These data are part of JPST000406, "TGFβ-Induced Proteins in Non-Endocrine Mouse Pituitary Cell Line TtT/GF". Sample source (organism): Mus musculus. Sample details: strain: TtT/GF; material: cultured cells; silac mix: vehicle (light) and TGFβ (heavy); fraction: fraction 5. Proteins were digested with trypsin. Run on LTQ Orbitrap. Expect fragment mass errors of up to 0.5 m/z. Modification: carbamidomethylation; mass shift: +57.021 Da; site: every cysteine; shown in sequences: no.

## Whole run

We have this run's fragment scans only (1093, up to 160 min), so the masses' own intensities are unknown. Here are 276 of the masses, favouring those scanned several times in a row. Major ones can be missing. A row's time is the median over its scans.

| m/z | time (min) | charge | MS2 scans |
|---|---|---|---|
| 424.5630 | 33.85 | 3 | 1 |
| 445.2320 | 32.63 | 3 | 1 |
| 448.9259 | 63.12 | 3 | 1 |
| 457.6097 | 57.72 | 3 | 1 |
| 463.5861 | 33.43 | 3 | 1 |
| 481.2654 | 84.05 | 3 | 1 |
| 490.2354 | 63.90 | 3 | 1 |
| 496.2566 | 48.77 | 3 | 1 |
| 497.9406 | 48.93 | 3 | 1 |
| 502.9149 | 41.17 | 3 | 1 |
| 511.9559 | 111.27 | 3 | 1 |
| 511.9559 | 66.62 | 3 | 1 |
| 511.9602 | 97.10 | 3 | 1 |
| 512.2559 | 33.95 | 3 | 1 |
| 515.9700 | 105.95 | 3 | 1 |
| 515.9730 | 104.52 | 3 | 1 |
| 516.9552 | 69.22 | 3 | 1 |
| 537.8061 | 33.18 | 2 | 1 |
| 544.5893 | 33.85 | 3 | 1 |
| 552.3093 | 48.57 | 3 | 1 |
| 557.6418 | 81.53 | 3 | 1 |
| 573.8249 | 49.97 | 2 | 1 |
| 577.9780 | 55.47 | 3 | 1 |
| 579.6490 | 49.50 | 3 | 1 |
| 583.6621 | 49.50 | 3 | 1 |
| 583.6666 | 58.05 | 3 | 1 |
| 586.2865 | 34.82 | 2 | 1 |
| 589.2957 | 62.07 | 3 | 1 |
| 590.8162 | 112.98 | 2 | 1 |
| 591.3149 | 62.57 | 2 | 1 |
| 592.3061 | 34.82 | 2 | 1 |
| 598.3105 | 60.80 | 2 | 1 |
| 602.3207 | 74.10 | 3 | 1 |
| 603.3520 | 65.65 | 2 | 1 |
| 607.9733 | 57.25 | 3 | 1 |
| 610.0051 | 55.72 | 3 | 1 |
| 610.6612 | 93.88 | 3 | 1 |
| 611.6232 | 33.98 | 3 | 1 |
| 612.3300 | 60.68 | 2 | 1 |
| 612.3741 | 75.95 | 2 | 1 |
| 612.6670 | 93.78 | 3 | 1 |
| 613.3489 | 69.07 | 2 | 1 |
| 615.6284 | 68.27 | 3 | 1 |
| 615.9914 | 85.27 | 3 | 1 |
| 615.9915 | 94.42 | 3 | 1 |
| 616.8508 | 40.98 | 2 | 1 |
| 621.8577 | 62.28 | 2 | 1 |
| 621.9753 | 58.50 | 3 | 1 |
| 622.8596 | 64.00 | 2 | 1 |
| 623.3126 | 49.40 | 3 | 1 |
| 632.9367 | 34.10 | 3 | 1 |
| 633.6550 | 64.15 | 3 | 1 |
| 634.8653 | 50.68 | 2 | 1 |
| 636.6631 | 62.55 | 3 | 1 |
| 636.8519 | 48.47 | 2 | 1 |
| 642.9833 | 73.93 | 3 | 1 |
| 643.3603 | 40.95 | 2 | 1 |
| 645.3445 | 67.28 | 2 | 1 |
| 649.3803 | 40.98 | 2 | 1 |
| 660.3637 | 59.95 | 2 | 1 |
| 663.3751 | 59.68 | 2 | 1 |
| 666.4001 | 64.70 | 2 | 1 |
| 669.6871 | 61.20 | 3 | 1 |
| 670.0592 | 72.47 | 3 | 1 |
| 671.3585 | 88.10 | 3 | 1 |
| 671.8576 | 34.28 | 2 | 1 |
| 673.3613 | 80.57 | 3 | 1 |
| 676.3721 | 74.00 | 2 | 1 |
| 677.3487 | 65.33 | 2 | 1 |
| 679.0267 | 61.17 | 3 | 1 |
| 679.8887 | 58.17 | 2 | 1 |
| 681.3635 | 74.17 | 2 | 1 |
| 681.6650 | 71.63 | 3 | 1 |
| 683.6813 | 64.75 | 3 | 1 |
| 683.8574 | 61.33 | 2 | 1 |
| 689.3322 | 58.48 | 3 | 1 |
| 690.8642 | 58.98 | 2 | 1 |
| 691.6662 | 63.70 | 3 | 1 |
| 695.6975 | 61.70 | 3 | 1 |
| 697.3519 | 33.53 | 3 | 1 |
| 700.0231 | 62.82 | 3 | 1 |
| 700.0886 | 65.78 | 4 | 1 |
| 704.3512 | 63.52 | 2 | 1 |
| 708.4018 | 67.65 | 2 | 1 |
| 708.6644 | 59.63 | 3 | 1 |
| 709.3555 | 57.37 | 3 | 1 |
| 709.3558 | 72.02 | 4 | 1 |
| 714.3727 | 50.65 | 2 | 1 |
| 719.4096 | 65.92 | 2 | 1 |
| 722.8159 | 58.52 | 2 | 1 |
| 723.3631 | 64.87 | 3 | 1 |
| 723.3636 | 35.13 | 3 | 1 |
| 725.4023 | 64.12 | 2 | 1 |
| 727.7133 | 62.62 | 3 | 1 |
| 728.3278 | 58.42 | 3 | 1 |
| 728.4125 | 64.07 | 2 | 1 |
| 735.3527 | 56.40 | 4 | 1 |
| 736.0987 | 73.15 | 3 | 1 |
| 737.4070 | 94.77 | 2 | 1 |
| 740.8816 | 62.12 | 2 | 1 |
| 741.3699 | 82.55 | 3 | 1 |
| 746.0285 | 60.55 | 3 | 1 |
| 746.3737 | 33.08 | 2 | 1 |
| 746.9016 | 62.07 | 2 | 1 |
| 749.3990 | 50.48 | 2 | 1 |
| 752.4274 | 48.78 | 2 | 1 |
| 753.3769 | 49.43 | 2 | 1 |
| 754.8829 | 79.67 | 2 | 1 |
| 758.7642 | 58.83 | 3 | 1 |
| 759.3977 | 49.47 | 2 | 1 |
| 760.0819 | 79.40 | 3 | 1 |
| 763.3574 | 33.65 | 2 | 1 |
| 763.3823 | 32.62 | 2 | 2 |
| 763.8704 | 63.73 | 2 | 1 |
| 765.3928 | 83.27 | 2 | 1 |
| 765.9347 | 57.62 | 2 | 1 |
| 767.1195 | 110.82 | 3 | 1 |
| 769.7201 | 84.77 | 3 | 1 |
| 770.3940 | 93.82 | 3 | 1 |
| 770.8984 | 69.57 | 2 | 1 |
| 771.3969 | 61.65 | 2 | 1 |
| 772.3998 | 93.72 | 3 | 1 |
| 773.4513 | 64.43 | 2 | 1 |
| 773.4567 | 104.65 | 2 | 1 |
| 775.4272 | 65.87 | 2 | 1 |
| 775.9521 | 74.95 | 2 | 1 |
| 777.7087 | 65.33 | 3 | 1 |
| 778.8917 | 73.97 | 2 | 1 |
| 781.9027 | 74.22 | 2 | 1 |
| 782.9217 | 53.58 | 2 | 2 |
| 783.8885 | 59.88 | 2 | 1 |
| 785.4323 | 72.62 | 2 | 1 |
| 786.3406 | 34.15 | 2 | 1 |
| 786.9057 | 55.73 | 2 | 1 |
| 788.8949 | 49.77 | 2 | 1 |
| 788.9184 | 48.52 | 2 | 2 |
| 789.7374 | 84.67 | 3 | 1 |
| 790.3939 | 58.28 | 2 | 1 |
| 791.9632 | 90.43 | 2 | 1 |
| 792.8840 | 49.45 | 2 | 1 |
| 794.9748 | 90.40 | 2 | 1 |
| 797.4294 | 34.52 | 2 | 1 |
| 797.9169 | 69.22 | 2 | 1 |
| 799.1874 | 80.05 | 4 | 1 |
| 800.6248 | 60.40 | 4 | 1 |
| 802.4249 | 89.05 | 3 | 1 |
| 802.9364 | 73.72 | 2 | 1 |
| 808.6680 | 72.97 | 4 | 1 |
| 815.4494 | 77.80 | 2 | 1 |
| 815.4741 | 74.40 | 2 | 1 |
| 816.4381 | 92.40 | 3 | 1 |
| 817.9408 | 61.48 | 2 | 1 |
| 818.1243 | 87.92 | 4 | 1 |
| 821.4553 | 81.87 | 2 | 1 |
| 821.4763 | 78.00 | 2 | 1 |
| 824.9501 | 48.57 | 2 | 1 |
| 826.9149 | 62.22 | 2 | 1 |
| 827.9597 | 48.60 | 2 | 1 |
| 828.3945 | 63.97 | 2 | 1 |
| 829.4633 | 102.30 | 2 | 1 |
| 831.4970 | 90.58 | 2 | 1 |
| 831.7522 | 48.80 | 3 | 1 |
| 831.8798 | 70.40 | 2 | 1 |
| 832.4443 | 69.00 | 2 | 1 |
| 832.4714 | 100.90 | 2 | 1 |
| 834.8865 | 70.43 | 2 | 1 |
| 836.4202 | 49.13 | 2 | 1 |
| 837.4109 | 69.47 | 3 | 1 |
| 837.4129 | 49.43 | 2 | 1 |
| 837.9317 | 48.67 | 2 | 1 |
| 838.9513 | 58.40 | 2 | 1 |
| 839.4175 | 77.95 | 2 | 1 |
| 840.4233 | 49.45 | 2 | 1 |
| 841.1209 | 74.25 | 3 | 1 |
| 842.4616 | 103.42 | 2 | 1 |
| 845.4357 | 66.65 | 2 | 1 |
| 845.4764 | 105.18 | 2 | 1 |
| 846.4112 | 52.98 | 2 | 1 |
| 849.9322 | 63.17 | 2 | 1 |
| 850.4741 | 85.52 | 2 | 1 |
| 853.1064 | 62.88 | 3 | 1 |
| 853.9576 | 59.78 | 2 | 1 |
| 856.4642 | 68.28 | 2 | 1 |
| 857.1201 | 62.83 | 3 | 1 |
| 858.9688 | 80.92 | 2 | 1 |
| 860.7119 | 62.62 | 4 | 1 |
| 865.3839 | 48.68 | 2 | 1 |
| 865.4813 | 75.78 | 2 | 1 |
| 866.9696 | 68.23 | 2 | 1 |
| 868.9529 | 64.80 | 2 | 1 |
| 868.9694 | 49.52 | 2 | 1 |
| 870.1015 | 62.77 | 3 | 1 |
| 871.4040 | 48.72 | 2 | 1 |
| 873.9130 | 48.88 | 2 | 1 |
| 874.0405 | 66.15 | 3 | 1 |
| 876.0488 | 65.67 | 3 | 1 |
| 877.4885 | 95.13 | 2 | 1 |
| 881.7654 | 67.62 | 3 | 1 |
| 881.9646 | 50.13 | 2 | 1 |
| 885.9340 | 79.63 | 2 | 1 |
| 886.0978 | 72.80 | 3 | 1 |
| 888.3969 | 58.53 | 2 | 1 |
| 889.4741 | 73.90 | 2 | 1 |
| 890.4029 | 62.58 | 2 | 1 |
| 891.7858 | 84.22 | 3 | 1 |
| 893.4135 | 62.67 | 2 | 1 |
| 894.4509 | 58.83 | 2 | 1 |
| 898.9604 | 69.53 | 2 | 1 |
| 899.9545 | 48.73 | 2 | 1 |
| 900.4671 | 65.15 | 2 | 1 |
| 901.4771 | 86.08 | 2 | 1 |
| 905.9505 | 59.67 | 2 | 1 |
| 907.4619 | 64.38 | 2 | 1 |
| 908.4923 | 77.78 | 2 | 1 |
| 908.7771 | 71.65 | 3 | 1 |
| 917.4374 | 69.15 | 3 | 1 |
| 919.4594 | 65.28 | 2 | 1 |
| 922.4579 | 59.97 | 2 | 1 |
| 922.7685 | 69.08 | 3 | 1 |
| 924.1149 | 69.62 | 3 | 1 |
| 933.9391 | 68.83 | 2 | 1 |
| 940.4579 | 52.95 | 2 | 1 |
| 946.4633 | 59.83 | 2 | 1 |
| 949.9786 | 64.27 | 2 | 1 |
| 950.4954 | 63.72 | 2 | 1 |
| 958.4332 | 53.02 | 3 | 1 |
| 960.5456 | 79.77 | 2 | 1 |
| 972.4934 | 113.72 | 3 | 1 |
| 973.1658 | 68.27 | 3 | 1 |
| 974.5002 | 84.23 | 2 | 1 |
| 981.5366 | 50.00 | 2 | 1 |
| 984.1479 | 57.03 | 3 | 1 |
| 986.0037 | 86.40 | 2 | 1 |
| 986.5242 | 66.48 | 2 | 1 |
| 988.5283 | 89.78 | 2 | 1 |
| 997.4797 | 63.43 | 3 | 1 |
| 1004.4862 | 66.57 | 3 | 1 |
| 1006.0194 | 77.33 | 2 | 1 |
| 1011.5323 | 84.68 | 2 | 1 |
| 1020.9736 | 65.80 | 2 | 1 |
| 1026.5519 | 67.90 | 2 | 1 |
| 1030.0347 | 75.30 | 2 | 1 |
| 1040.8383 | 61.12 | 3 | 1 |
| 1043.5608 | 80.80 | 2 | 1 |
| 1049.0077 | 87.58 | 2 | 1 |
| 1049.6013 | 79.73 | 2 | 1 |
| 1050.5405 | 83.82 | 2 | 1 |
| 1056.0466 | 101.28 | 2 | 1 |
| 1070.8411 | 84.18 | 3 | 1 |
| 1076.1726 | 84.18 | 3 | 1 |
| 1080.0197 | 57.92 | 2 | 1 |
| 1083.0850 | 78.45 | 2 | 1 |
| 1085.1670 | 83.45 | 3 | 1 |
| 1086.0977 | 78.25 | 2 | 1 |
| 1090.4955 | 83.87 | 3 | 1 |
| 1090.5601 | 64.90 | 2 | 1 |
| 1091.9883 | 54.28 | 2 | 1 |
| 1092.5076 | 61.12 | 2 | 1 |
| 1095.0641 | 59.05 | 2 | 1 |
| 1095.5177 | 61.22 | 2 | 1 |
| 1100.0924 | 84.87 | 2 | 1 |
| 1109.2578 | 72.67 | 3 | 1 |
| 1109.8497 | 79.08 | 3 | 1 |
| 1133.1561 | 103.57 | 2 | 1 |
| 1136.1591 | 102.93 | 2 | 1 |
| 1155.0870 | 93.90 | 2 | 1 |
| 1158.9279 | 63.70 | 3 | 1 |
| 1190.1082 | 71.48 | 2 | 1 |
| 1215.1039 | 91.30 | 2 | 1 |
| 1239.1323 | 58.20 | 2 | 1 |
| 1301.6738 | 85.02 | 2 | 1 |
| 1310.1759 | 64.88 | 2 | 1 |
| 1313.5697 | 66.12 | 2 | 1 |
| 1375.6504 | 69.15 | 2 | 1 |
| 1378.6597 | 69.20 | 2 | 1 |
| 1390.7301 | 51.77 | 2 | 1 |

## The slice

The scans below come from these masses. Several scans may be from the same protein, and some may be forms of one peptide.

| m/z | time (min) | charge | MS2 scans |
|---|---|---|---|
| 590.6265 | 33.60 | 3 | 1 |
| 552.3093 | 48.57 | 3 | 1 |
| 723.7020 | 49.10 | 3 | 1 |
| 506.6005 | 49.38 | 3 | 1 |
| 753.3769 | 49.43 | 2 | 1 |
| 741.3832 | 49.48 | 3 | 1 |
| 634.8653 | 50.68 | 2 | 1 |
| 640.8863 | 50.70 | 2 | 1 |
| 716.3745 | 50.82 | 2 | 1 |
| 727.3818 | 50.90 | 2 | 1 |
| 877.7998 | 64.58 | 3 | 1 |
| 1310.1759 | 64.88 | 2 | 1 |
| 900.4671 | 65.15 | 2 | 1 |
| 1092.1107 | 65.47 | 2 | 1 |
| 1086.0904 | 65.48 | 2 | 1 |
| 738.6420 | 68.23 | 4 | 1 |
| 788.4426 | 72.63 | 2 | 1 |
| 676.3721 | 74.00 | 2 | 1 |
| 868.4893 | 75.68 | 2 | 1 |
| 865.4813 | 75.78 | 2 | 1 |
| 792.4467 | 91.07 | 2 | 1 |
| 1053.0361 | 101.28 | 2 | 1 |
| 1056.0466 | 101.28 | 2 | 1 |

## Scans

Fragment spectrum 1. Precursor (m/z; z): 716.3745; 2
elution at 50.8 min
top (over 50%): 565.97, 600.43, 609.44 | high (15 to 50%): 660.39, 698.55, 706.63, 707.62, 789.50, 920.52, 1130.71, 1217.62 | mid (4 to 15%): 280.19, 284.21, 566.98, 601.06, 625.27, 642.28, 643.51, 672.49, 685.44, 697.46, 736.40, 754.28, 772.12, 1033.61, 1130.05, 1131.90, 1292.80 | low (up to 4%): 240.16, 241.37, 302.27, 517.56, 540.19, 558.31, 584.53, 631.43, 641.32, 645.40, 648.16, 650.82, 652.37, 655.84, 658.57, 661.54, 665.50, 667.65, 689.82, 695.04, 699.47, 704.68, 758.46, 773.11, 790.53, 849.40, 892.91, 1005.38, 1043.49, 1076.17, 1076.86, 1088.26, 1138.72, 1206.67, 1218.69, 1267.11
Assigned peaks:
y(6): 660.39
y(7): 789.50
y(8): 920.52
y(9): 1033.61
y(10): 1130.71
y(10)^2: 565.97
y(11): 1217.62
y(11)^2: 609.44
b(3): 302.27
b(10): 1043.49
y(11)-H2O^2: 600.43
b(3)-H2O: 284.21
b(6)-H2O: 625.27
b(11)-H2O: 1138.72
y(6) iso1: 661.54
y(7) iso1: 790.53
y(10) iso1: 1131.90
y(11) iso1: 1218.69
Peptide candidates:
1) ITSPLMEPSSIEK (prob. 99%)
From: Proteasome subunit alpha type-5 (Psma5, Q9Z2U1)

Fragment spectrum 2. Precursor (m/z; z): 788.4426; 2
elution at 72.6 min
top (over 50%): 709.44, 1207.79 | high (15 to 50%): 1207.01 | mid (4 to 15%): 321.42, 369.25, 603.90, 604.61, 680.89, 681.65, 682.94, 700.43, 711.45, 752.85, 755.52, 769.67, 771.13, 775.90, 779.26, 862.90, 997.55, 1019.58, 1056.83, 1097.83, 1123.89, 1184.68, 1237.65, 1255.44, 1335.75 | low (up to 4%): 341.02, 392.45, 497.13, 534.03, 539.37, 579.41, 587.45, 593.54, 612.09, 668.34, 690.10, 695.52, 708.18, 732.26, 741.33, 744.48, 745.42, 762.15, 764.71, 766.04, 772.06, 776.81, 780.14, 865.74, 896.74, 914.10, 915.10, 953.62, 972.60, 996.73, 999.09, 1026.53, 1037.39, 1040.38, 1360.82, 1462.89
Assigned peaks:
y(3): 321.42
y(4): 392.45
y(5): 539.37
y(6): 668.34
y(9): 997.55
y(11): 1207.79
y(11)^2: 604.61
y(13)^2: 709.44
b(4): 369.25
b(6): 579.41
b(11): 1184.68
b(10)-H2O: 1019.58
b(12)-H2O: 1237.65
Peptide candidates:
1) SAPLPLTVEEFAPAK(+6.02) (prob. 99%)
From: Apoptotic chromatin condensation inducer in the nucleus (Acin1, Q9JIX8)

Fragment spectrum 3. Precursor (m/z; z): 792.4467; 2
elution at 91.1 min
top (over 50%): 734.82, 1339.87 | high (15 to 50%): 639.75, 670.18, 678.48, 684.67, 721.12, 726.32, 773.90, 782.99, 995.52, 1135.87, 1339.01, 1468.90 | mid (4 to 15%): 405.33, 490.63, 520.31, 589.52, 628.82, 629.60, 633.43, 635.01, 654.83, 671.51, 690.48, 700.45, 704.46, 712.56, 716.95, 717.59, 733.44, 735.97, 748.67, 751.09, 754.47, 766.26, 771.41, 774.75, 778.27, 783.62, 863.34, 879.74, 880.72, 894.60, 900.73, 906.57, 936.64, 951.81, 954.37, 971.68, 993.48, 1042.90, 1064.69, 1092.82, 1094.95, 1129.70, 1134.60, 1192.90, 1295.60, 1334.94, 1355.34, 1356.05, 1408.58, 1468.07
Assigned peaks:
y(5): 520.31
y(6): 633.43
y(8): 894.60
y(9): 995.52
b(5): 589.52
b(6): 690.48
b(9): 1064.69
b(10): 1135.87
b(11): 1192.90
b(12): 1339.87
b(13): 1468.90
b(13)^2: 734.82
prec-H2O^2: 782.99
Peptide candidates:
1) LK(+6.02)EIVTNFLAGFEP (prob. 99%)
From: ATP synthase F(1) complex subunit alpha, mitochondrial (Atp5f1a, Q03265)

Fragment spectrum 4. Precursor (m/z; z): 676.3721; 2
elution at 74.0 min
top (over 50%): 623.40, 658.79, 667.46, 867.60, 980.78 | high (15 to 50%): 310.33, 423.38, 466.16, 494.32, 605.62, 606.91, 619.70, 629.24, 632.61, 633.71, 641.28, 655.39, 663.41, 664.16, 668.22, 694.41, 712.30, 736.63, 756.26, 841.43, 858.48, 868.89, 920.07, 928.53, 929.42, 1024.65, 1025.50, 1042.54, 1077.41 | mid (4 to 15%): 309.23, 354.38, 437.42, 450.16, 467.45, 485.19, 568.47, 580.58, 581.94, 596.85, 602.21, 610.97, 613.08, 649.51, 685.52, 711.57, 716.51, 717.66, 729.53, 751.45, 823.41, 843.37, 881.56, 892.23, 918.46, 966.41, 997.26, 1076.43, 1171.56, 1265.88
Assigned peaks:
y(2): 310.33
y(3): 423.38
y(4): 494.32
y(5): 623.40
y(6): 736.63
y(7): 867.60
y(8): 980.78
b(5): 485.19
b(7): 729.53
b(8): 858.48
b(9): 929.42
b(10): 1042.54
b(11): 1171.56
b(4)-H2O: 354.38
b(5)-H2O: 467.45
b(7)-H2O: 711.57
b(8)-NH3: 841.43
b(10)-H2O: 1024.65
prec-H2O^2: 667.46
Peptide candidates:
1) GNSIIMLEALER(+6.02) (prob. 99%)
From: Small nuclear ribonucleoprotein G (Snrpg, P62309)

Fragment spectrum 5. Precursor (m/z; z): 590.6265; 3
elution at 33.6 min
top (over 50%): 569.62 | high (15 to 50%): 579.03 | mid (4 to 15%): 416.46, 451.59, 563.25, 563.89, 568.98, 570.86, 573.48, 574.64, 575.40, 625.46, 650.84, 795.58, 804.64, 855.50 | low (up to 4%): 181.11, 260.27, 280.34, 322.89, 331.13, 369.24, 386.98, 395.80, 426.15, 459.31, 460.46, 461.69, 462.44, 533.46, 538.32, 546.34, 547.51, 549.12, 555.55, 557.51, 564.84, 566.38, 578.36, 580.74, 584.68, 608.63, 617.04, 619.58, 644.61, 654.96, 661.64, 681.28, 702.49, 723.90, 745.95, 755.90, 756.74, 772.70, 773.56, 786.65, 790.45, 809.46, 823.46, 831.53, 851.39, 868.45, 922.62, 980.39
Assigned peaks:
y(3): 462.44
y(4): 533.46
y(5): 661.64
y(6): 790.45
y(12)^2: 755.90
y(13)^2: 804.64
b(2): 260.27
b(7): 851.39
b(9)^2: 555.55
b(11)^2: 654.96
Peptide candidates:
1) R(+6.02)PAEDM(+15.99)EEEQAFK(+6.02)R(+6.02) (prob. 99%)
From: Heterogeneous nuclear ribonucleoprotein K (Hnrnpk, P61979)

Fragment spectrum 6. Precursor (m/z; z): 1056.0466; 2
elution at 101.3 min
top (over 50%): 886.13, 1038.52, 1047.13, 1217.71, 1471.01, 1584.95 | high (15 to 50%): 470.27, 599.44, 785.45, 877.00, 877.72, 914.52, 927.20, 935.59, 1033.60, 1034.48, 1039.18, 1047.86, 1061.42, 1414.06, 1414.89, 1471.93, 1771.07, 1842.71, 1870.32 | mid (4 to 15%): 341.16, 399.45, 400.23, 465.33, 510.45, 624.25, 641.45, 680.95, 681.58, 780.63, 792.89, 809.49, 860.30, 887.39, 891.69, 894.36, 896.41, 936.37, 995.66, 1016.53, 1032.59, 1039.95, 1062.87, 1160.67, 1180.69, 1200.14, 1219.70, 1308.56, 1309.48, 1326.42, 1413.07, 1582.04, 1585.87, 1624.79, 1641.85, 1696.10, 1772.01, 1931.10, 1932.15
Assigned peaks:
y(3): 399.45
y(4): 470.27
y(5): 599.44
y(6): 785.45
y(7): 914.52
y(8): 1061.42
y(9): 1160.67
y(10): 1217.71
y(12): 1414.06
y(13): 1471.01
y(14): 1584.95
y(14)^2: 792.89
y(15): 1771.07
y(15)^2: 886.13
y(16): 1870.32
y(16)^2: 935.59
b(3): 341.16
b(5): 641.45
b(8): 894.36
b(14): 1641.85
b(17): 1931.10
y(7)-H2O: 896.41
b(4)-NH3: 510.45
b(5)-NH3: 624.25
b(6)-NH3: 681.58
b(10)-H2O: 1032.59
b(10)-NH3: 1033.60
b(11)-NH3: 1180.69
b(14)-NH3: 1624.79
b(15)-NH3: 1696.10
prec-H2O^2: 1047.13
b(10)-NH3 iso1: 1034.48
y(12) iso1: 1414.89
y(13) iso1: 1471.93
y(14) iso1: 1585.87
y(15) iso1: 1772.01
b(17) iso1: 1932.15
Peptide candidates:
1) QIVWNGPVGVFEWEAFAR(+6.02) (prob. 99%)
From: Phosphoglycerate kinase 1 (Pgk1, P09411)

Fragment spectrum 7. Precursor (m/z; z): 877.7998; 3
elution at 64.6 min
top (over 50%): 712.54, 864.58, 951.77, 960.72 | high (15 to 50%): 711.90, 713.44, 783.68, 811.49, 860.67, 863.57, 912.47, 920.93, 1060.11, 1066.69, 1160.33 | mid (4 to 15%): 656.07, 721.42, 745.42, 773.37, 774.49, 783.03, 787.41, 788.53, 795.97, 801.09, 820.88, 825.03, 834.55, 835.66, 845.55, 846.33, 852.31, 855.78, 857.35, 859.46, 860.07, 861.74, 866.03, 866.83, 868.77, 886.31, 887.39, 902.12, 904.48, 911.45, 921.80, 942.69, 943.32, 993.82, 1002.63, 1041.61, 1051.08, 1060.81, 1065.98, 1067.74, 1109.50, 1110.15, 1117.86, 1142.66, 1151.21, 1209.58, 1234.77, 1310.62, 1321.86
Assigned peaks:
y(6): 712.54
y(7): 811.49
y(8): 912.47
y(9): 1041.61
y(10): 1142.66
y(12): 1310.62
y(12)^2: 656.07
y(15)^2: 783.68
y(16)^2: 864.58
y(17)^2: 920.93
y(18)^2: 1002.63
y(19)^2: 1060.11
y(21)^2: 1160.33
y(22)^2: 1209.58
b(8): 904.48
b(9): 1066.69
b(11): 1234.77
b(12): 1321.86
b(14)^2: 745.42
b(15)^2: 795.97
b(16)^2: 860.67
b(17)^2: 911.45
b(18)^2: 960.72
b(18)-H2O^2: 951.77
b(7)-NH3 or y(15)-H2O^2: 774.49
y(6) iso1: 713.44
b(9) iso1: 1067.74
Peptide candidates:
1) VNVTVDYIR(+6.02)PASPATETVPAFSER(+6.02) (prob. 99%)
From: Staphylococcal nuclease domain-containing protein 1 (Snd1, Q78PY7)

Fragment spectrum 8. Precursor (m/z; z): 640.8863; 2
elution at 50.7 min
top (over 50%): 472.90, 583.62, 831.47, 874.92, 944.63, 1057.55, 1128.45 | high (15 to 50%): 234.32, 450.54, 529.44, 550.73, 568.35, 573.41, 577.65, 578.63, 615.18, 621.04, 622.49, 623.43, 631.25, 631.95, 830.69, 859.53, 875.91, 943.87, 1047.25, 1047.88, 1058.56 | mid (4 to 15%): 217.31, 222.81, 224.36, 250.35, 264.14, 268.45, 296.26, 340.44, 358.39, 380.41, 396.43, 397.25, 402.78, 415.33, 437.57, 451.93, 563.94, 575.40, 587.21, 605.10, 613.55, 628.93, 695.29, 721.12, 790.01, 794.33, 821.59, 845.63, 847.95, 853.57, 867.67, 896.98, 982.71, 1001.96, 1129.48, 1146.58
Assigned peaks:
y(2): 224.36
y(4): 450.54
y(7): 821.59
y(9): 1047.88
b(2): 234.32
b(5): 573.41
b(7): 831.47
b(8): 944.63
b(8)^2: 472.90
b(9): 1057.55
b(2)-NH3: 217.31
prec-H2O^2: 631.95
b(9) iso1: 1058.56
Peptide candidates:
1) AR(+6.02)PELEELLAK(+6.02) (prob. 99%)
From: Large ribosomal subunit protein mL48 (Mrpl48, Q8JZS9)

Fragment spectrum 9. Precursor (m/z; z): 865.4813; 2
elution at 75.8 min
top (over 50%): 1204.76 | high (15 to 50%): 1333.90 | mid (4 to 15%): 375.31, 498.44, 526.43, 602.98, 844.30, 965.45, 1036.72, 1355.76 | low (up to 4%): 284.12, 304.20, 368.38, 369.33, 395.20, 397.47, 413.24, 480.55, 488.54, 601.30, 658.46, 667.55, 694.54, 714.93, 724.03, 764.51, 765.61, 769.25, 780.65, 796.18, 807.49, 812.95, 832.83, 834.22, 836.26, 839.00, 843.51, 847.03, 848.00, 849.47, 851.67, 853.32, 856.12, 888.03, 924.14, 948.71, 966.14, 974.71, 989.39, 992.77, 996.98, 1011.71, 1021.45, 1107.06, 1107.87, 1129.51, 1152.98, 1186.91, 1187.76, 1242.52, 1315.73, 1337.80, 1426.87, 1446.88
Assigned peaks:
y(2): 304.20
y(3): 375.31
y(4): 488.54
y(5): 601.30
y(7): 851.67
y(8): 965.45
y(9): 1036.72
y(11): 1204.76
y(11)^2: 602.98
y(12): 1333.90
y(12)^2: 667.55
y(13): 1446.88
y(13)^2: 724.03
y(14)^2: 780.65
b(5): 526.43
b(7): 694.54
b(8): 765.61
b(11): 1129.51
b(13): 1355.76
y(11)-H2O: 1186.91
y(11)-NH3: 1187.76
a(5): 498.44
Peptide candidates:
1) GLLIEPAANSYLLAER (prob. 99%)
From: Protein-glutamine gamma-glutamyltransferase 2 (Tgm2, P21981)

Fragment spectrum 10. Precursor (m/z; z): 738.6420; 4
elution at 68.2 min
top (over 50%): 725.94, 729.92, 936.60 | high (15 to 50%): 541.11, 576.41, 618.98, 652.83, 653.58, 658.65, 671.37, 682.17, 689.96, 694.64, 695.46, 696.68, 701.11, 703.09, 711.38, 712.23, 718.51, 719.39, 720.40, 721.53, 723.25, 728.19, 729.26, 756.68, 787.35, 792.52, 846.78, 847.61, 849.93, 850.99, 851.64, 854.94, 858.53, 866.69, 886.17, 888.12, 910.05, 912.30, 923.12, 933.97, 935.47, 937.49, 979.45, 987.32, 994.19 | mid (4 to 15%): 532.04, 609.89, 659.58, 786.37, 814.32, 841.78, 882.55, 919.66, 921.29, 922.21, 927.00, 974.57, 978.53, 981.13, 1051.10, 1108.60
Assigned peaks:
y(6): 576.41
y(8): 851.64
y(13)^2: 720.40
y(16)^2: 858.53
y(17)^2: 923.12
b(13)^2: 689.96
b(17)^2: 936.60
b(18)^2: 987.32
b(19)^2: 1051.10
b(20)^2: 1108.60
y(9) or y(18)^2: 979.45
Peptide candidates:
1) K(+6.02)AEEIVNGM(+15.99)IEAAK(+6.02)PVYTQDCPLAAAK(+6.02) (prob. 99%)
From: Alanine--tRNA ligase, cytoplasmic (Aars1, Q8BGQ7)

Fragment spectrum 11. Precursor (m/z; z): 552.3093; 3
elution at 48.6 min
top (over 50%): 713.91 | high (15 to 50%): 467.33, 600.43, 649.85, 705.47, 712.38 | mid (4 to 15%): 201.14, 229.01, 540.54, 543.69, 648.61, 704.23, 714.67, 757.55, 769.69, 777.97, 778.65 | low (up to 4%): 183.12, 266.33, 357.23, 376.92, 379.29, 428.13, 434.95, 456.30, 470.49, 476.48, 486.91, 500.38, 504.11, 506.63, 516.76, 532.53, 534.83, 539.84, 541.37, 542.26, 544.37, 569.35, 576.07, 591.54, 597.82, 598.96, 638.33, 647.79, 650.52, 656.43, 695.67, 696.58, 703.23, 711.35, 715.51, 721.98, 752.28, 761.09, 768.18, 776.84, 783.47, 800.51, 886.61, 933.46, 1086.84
Assigned peaks:
y(4): 532.53
y(6): 757.55
y(6)^2: 379.29
y(8)^2: 500.38
y(9)^2: 543.69
y(10)^2: 600.43
y(11)^2: 649.85
y(12)^2: 713.91
y(13)^2: 778.65
b(3): 357.23
b(4): 456.30
y(7)-H2O^2: 434.95
a(2): 201.14
b(2) or b(4)^2: 229.01
Peptide candidates:
1) VEQVLSLEPQHELK(+6.02) (prob. 99%)
From: Vesicle-associated membrane protein-associated protein B (Vapb, Q9QY76)

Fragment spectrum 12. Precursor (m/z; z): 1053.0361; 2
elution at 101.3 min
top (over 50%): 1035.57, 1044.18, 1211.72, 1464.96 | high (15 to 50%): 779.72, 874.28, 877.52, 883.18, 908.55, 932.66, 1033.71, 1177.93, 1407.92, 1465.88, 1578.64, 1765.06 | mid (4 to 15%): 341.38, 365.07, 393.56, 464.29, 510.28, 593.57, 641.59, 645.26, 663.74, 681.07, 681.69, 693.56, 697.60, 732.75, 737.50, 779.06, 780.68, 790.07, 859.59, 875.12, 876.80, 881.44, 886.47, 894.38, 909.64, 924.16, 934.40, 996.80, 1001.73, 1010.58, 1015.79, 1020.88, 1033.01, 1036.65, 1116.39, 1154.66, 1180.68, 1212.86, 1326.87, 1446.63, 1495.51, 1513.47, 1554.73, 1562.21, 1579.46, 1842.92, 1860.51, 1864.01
Against scan 6, this peptide measures about 6.02 Da lighter. Shared peaks include that scan's b(3) and b(5). Moved by the same mass: scan 6's y(3) to 393.56, y(4) to 464.29, y(5) to 593.57, y(6) to 779.72, y(7) to 908.55.
Assigned peaks:
y(3): 393.56
y(4): 464.29
y(5): 593.57
y(6): 779.72
y(7): 908.55
y(9): 1154.66
y(10): 1211.72
y(12): 1407.92
y(13): 1464.96
y(14)^2: 790.07
y(15): 1765.06
y(15)^2: 883.18
y(16): 1864.01
y(16)^2: 932.66
b(3): 341.38
b(5): 641.59
b(12): 1326.87
y(15)-H2O^2: 874.28
b(8)-NH3: 877.52
b(10)-NH3: 1033.71
b(11)-NH3: 1180.68
prec-H2O^2: 1044.18
y(6) iso1: 780.68
y(7) iso1: 909.64
y(10) iso1: 1212.86
y(13) iso1: 1465.88
Peptide candidates:
1) QIVWNGPVGVFEWEAFAR (prob. 99%)
From: Phosphoglycerate kinase 1 (Pgk1, P09411)

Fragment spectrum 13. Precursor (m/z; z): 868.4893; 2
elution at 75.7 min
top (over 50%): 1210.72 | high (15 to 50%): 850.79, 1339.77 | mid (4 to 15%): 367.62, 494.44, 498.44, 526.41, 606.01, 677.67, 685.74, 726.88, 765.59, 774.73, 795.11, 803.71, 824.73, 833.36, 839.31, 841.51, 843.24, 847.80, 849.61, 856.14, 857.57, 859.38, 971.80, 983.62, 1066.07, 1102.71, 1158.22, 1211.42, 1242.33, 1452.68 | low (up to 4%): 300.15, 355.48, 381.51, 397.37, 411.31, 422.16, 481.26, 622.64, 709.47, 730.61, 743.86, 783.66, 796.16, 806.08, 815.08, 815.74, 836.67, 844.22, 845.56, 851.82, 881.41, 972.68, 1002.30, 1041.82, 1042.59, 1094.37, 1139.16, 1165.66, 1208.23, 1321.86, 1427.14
Relative to scan 9, the neutral mass is about 6.02 Da heavier. Shared peaks include scan 9's b(5) and b(8). Moved by the same mass, divided by the ion's charge: scan 9's y(4) to 494.44, y(7) to 857.57, y(9) to 1042.59, y(11) to 1210.72, y(11)^2 to 606.01.
Assigned peaks:
y(4): 494.44
y(7): 857.57
y(9): 1042.59
y(11): 1210.72
y(11)^2: 606.01
y(12): 1339.77
b(4): 397.37
b(5): 526.41
b(8): 765.59
a(5): 498.44
prec-H2O^2: 859.38
Peptide candidates:
1) GLLIEPAANSYLLAER(+6.02) (prob. 99%)
From: Protein-glutamine gamma-glutamyltransferase 2 (Tgm2, P21981)

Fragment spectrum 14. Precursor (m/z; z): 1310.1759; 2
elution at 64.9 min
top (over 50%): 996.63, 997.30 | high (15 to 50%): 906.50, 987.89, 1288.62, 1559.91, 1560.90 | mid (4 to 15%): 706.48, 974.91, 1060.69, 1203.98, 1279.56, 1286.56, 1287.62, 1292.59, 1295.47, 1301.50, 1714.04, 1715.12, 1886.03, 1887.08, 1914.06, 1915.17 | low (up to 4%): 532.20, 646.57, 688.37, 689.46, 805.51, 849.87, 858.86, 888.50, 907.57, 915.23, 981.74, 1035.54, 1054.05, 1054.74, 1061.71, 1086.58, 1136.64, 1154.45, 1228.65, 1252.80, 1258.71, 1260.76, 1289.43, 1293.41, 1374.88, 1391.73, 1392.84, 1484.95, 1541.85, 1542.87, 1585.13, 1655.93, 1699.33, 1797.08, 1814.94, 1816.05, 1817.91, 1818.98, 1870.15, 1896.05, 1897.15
Against scan 7, this peptide measures about 12.04 Da lighter. Moved by the same mass, divided by the ion's charge: scan 7's y(17)^2 to 915.23, y(18)^2 to 996.63, y(19)^2 to 1054.05, y(21)^2 to 1154.45, y(22)^2 to 1203.98.
Assigned peaks:
y(6): 706.48
y(7): 805.51
y(8): 906.50
y(9): 1035.54
y(10): 1136.64
y(13): 1391.73
y(15): 1559.91
y(17)^2: 915.23
y(18)^2: 996.63
y(19)^2: 1054.05
y(21)^2: 1154.45
y(22)^2: 1203.98
y(23)^2: 1260.76
b(9): 1060.69
b(11): 1228.65
b(16): 1714.04
b(17): 1814.94
b(18): 1914.06
y(6)-NH3: 689.46
y(8)-H2O: 888.50
y(15)-H2O: 1541.85
y(18)-H2O^2: 987.89
b(17)-H2O: 1797.08
b(18)-H2O: 1896.05
b(18)-NH3: 1897.15
a(18): 1886.03
prec-H2O^2: 1301.50
y(8) iso1: 907.57
b(9) iso1: 1061.71
y(13) iso1: 1392.84
y(15) iso1: 1560.90
b(16) iso1: 1715.12
b(17) iso1: 1816.05
b(18) iso1: 1915.17
Peptide candidates:
1) VNVTVDYIRPASPATETVPAFSER (prob. 99%)
From: Staphylococcal nuclease domain-containing protein 1 (Snd1, Q78PY7)

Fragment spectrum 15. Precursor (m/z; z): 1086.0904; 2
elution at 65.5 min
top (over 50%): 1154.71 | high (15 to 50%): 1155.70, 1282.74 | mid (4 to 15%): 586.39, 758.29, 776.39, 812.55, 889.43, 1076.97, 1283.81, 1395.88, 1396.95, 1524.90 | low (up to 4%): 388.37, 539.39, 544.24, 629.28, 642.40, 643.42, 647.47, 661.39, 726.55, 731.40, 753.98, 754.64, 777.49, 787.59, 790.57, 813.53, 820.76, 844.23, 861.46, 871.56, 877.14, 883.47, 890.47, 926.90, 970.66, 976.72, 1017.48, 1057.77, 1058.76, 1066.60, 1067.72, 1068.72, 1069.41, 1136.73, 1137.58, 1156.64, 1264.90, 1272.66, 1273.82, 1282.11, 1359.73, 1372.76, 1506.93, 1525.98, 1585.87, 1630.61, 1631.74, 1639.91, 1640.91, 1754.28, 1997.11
Assigned peaks:
y(5): 586.39
y(7): 812.55
y(8): 883.47
y(9): 970.66
y(10): 1057.77
y(11): 1154.71
y(12): 1282.74
y(13): 1395.88
y(14): 1524.90
y(15): 1639.91
b(7): 776.39
b(8): 889.43
b(9): 1017.48
b(13): 1359.73
b(15): 1585.87
b(19): 1997.11
y(11)-H2O: 1136.73
b(6)-H2O: 629.28
b(7)-H2O: 758.29
b(8)-H2O: 871.56
a(8): 861.46
b(7) iso1: 777.49
y(7) iso1: 813.53
b(8) iso1: 890.47
y(10) iso1: 1058.76
y(11) iso1: 1155.70
y(12) iso1: 1283.81
y(13) iso1: 1396.95
y(14) iso1: 1525.98
y(15) iso1: 1640.91
Peptide candidates:
1) YGVVLDEIKPSSAPELQAVR (prob. 99%)
From: Coatomer subunit epsilon (Cope, O89079)

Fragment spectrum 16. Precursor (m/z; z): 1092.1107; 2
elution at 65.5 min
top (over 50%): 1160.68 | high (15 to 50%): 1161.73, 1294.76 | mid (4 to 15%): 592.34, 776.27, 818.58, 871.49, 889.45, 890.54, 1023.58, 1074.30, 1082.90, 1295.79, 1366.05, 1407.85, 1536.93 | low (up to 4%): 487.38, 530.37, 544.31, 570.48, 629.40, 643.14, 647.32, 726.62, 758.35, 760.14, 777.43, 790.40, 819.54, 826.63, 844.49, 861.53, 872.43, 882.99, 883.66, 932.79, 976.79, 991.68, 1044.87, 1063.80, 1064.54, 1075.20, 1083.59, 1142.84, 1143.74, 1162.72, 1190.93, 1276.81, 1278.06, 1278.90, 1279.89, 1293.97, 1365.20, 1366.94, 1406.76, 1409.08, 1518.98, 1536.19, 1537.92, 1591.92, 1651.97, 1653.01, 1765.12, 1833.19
Against scan 15, the neutral mass is about 12.04 Da heavier. Shared peaks include scan 15's b(7). Shifted by that mass: scan 15's y(13) to 1407.85, y(14) to 1536.93, y(15) to 1651.97.
Assigned peaks:
y(5): 592.34
y(7): 818.58
y(11): 1160.68
y(13): 1407.85
y(14): 1536.93
y(15): 1651.97
y(16)^2: 882.99
y(17)^2: 932.79
b(6): 647.32
b(7): 776.27
b(9): 1023.58
y(14)-H2O^2: 760.14
b(6)-H2O: 629.40
b(7)-H2O: 758.35
a(8): 861.53
b(8) or y(8): 889.45
y(12) or b(12): 1294.76
prec-H2O^2: 1082.90
b(7) iso1: 777.43
y(7) iso1: 819.54
y(11) iso1: 1161.73
y(14) iso1: 1537.92
y(15) iso1: 1653.01
Peptide candidates:
1) YGVVLDEIK(+6.02)PSSAPELQAVR(+6.02) (prob. 99%)
From: Coatomer subunit epsilon (Cope, O89079)

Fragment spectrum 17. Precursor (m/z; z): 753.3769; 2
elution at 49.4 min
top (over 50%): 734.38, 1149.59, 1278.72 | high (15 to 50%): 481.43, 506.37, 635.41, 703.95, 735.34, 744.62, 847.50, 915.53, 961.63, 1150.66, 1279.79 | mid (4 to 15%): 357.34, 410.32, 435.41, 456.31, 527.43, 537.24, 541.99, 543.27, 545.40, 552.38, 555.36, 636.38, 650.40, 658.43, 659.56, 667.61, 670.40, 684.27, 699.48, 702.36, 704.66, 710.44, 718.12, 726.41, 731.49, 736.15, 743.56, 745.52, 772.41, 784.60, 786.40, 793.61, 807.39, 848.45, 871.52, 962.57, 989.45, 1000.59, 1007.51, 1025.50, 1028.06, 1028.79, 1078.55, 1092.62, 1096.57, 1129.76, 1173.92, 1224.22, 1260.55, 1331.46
Assigned peaks:
y(3): 435.41
y(4): 506.37
y(5): 635.41
y(6): 734.38
y(7): 847.50
y(8): 961.63
y(8)^2: 481.43
y(9): 1092.62
y(10): 1149.59
y(11): 1278.72
y(12)^2: 703.95
b(3): 357.34
b(5): 545.40
b(6): 659.56
b(7): 772.41
b(8): 871.52
b(9): 1000.59
b(5)-H2O: 527.43
prec-H2O^2: 744.62
y(5) iso1: 636.38
y(7) iso1: 848.45
y(8) iso1: 962.57
y(10) iso1: 1150.66
y(11) iso1: 1279.79
Peptide candidates:
1) VKEGMNIVEAMER (prob. 99%)
From: Peptidyl-prolyl cis-trans isomerase A (Ppia, P17742)

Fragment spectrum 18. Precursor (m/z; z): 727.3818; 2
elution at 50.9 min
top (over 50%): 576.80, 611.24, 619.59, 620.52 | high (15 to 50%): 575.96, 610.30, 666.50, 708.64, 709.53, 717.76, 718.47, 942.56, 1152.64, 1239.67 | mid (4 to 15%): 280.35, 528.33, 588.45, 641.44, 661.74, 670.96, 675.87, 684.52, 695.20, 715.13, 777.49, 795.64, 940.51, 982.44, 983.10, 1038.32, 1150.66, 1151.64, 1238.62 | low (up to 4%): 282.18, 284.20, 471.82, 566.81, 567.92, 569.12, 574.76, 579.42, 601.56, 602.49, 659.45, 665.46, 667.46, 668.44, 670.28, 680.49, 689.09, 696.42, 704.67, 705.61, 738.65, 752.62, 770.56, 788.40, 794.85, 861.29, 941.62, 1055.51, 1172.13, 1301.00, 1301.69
Compared with scan 1, the neutral mass is about 22.01 Da heavier. Moved by the same mass, divided by the ion's charge: that scan's y(8) to 942.56, y(10) to 1152.64, y(10)^2 to 576.80, y(11) to 1239.67, y(11)^2 to 620.52.
Assigned peaks:
y(2): 282.18
y(6): 666.50
y(7): 795.64
y(8): 942.56
y(8)^2: 471.82
y(9)^2: 528.33
y(10): 1152.64
y(10)^2: 576.80
y(11): 1239.67
y(11)^2: 620.52
y(12)^2: 670.96
b(6): 659.45
b(7): 788.40
b(12): 1301.69
y(7)-H2O: 777.49
b(3)-H2O: 284.20
b(6)-H2O: 641.44
b(7)-H2O: 770.56
prec-H2O^2: 718.47
y(6) iso1: 667.46
Peptide candidates:
1) ITSPLM(+15.99)EPSSIEK(+6.02) (prob. 99%)
From: Proteasome subunit alpha type-5 (Psma5, Q9Z2U1)

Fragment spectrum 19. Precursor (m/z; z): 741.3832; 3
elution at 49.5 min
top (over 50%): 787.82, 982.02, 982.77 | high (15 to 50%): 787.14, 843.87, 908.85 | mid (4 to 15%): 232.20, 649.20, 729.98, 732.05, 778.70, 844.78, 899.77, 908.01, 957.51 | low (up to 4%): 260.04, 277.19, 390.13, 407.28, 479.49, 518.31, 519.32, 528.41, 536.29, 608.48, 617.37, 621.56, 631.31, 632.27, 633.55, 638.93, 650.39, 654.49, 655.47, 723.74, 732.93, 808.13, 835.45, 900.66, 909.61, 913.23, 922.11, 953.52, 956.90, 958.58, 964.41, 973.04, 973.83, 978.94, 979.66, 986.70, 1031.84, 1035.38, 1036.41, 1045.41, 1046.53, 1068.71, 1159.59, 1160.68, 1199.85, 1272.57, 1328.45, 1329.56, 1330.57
Assigned peaks:
y(5): 608.48
y(8): 957.51
y(11)^2: 638.93
y(14)^2: 787.82
y(15)^2: 843.87
y(16)^2: 908.85
y(17)^2: 982.02
b(2): 260.04
b(3): 407.28
b(4): 536.29
y(13)-H2O^2: 729.98
y(17)-H2O^2: 973.04
b(4)-H2O: 518.31
b(5)-H2O: 631.31
a(2): 232.20
b(5)-H2O iso1: 632.27
y(8) iso1: 958.58
Peptide candidates:
1) CVFELPAENAK(+6.02)PHDVEINK(+6.02) (prob. 99%)
From: Vesicle-associated membrane protein-associated protein B (Vapb, Q9QY76)

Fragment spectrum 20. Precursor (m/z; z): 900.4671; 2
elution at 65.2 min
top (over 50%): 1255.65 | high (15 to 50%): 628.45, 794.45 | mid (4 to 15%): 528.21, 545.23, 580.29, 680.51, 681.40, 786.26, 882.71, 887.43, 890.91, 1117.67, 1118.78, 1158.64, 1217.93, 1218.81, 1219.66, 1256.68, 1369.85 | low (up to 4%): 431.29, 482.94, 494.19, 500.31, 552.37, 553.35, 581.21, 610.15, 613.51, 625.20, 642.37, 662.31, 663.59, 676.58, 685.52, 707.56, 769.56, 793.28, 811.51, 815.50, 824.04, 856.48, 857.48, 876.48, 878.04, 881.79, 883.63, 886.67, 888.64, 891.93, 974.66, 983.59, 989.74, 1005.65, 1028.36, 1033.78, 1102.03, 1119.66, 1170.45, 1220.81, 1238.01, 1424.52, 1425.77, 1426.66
Assigned peaks:
y(4): 494.19
y(6): 786.26
y(7): 887.43
y(8): 974.66
y(10): 1158.64
y(11): 1255.65
y(11)^2: 628.45
y(12): 1369.85
y(12)^2: 685.52
y(14)^2: 794.45
b(4): 431.29
b(5): 545.23
b(6): 642.37
b(5)-NH3: 528.21
b(6)-NH3: 625.20
y(11) iso1: 1256.68
Peptide candidates:
1) VLFANPPSSTYEEALR(+6.02) (prob. 99%)
From: Regulator of microtubule dynamics protein 1 (Rmdn1, Q9DCV4)

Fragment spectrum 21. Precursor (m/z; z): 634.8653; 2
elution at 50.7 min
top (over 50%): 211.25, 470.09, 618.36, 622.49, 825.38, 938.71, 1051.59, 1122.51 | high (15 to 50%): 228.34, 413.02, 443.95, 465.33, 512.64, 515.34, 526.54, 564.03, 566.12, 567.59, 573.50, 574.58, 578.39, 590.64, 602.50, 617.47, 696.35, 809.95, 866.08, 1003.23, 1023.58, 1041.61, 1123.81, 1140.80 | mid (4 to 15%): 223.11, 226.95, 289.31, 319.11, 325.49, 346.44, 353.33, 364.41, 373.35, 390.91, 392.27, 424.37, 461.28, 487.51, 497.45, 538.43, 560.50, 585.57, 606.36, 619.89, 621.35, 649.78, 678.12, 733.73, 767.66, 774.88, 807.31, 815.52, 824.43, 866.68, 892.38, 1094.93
Assigned peaks:
y(5): 573.50
y(7): 815.52
y(9): 1041.61
b(2): 228.34
b(6): 696.35
b(7): 825.38
b(8): 938.71
b(8)^2: 470.09
b(9): 1051.59
b(9)^2: 526.54
b(10): 1122.51
b(2)-NH3: 211.25
Peptide candidates:
1) ARPELEELLAK (prob. 99%)
From: Large ribosomal subunit protein mL48 (Mrpl48, Q8JZS9)

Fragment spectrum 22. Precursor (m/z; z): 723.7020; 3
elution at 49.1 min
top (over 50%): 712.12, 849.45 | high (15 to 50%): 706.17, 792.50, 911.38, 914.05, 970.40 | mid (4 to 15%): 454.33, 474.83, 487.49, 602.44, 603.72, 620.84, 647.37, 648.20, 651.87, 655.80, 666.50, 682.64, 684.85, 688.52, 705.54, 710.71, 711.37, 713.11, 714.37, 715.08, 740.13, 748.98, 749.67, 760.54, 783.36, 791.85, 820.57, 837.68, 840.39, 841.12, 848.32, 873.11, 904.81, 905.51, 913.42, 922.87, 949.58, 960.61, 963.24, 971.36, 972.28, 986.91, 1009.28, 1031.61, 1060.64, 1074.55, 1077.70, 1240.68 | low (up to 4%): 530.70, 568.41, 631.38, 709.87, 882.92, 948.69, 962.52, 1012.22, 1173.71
Assigned peaks:
y(4): 487.49
y(5): 602.44
y(7): 820.57
y(8): 949.58
y(9): 1077.70
y(10): 1240.68
y(10)^2: 620.84
y(12)^2: 684.85
y(13)^2: 748.98
y(14)^2: 792.50
y(15)^2: 849.45
y(16)^2: 914.05
y(17)^2: 970.40
b(9)-H2O: 911.38
b(10)-H2O: 1074.55
b(12)-H2O^2: 666.50
y(11)-H2O^2 or y(17)^3: 647.37
b(7)-H2O or y(14)-H2O^2: 783.36
b(8)-H2O or y(15)-H2O^2: 840.39
Peptide candidates:
1) QTIENSQGAYQEAFDISK(+6.02)K(+6.02) (prob. 99%)
From: 14-3-3 protein theta (Ywhaq, P68254)

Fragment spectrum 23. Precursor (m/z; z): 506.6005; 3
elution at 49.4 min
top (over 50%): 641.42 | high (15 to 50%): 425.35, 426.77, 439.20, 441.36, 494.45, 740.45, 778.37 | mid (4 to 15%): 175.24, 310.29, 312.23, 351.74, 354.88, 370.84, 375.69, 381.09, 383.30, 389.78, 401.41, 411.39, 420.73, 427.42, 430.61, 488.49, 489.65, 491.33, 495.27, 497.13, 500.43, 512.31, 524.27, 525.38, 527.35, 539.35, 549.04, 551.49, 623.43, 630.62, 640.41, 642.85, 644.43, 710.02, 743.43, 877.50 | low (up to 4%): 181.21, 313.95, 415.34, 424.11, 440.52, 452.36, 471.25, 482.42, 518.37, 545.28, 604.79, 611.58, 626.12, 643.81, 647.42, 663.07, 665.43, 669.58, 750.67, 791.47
Assigned peaks:
y(1): 181.21
y(2): 310.29
y(3): 441.36
y(4): 512.31
y(5): 641.42
y(6): 740.45
y(6)^2: 370.84
y(7)^2: 427.42
y(11)^2: 642.85
y(12)^2: 710.02
b(5): 551.49
b(6): 665.43
b(7): 778.37
b(7)^2: 389.78
b(8): 877.50
b(8)^2: 439.20
b(10)^2: 539.35
b(12)^2: 669.58
b(6)-H2O: 647.42
Peptide candidates:
1) VK(+6.02)EGMNIVEAMER(+6.02) (prob. 99%)
From: Peptidyl-prolyl cis-trans isomerase A (Ppia, P17742)

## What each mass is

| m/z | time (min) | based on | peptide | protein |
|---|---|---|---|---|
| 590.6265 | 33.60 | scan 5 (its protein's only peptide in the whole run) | R(+6.02)PAEDM(+15.99)EEEQAFK(+6.02)R(+6.02) | Hnrnpk (rests on one peptide) |
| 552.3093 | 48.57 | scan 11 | VEQVLSLEPQHELK(+6.02) | Vapb |
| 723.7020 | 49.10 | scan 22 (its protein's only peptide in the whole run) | QTIENSQGAYQEAFDISK(+6.02)K(+6.02) | Ywhaq (rests on one peptide) |
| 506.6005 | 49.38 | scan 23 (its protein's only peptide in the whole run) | VK(+6.02)EGMNIVEAMER(+6.02) | Ppia (rests on one peptide) |
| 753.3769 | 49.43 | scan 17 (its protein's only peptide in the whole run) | VKEGMNIVEAMER | Ppia (rests on one peptide) |
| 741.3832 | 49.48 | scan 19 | CVFELPAENAK(+6.02)PHDVEINK(+6.02) | Vapb |
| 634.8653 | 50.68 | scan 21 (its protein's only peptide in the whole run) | ARPELEELLAK | Mrpl48 (rests on one peptide) |
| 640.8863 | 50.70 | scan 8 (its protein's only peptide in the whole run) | AR(+6.02)PELEELLAK(+6.02) | Mrpl48 (rests on one peptide) |
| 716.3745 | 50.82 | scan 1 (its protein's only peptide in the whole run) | ITSPLMEPSSIEK | Psma5 (rests on one peptide) |
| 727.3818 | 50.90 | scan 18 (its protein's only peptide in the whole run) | ITSPLM(+15.99)EPSSIEK(+6.02) | Psma5 (rests on one peptide) |
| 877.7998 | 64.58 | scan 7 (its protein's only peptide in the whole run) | VNVTVDYIR(+6.02)PASPATETVPAFSER(+6.02) | Snd1 (rests on one peptide) |
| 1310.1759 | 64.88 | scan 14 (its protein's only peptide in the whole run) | VNVTVDYIRPASPATETVPAFSER | Snd1 (rests on one peptide) |
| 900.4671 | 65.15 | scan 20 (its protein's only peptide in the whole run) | VLFANPPSSTYEEALR(+6.02) | Rmdn1 (rests on one peptide) |
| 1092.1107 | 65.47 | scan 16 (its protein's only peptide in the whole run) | YGVVLDEIK(+6.02)PSSAPELQAVR(+6.02) | Cope (rests on one peptide) |
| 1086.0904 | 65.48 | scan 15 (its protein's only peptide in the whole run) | YGVVLDEIKPSSAPELQAVR | Cope (rests on one peptide) |
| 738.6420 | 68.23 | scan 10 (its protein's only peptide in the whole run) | K(+6.02)AEEIVNGM(+15.99)IEAAK(+6.02)PVYTQDCPLAAAK(+6.02) | Aars1 (rests on one peptide) |
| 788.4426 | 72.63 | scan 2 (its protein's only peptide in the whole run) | SAPLPLTVEEFAPAK(+6.02) | Acin1 (rests on one peptide) |
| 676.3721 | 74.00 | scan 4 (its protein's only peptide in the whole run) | GNSIIMLEALER(+6.02) | Snrpg (rests on one peptide) |
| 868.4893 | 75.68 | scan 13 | GLLIEPAANSYLLAER(+6.02) | Tgm2 |
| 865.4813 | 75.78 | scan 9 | GLLIEPAANSYLLAER | Tgm2 |
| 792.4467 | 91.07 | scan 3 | LK(+6.02)EIVTNFLAGFEP | Atp5f1a |
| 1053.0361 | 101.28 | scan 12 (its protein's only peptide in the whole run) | QIVWNGPVGVFEWEAFAR | Pgk1 (rests on one peptide) |
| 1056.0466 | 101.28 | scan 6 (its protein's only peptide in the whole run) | QIVWNGPVGVFEWEAFAR(+6.02) | Pgk1 (rests on one peptide) |

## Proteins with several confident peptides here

- Scans 11 and 19: 2 peptides of Vesicle-associated membrane protein-associated protein B (Vapb, Q9QY76). These scans cover residues 4-17 and 121-139 of its 243 residues.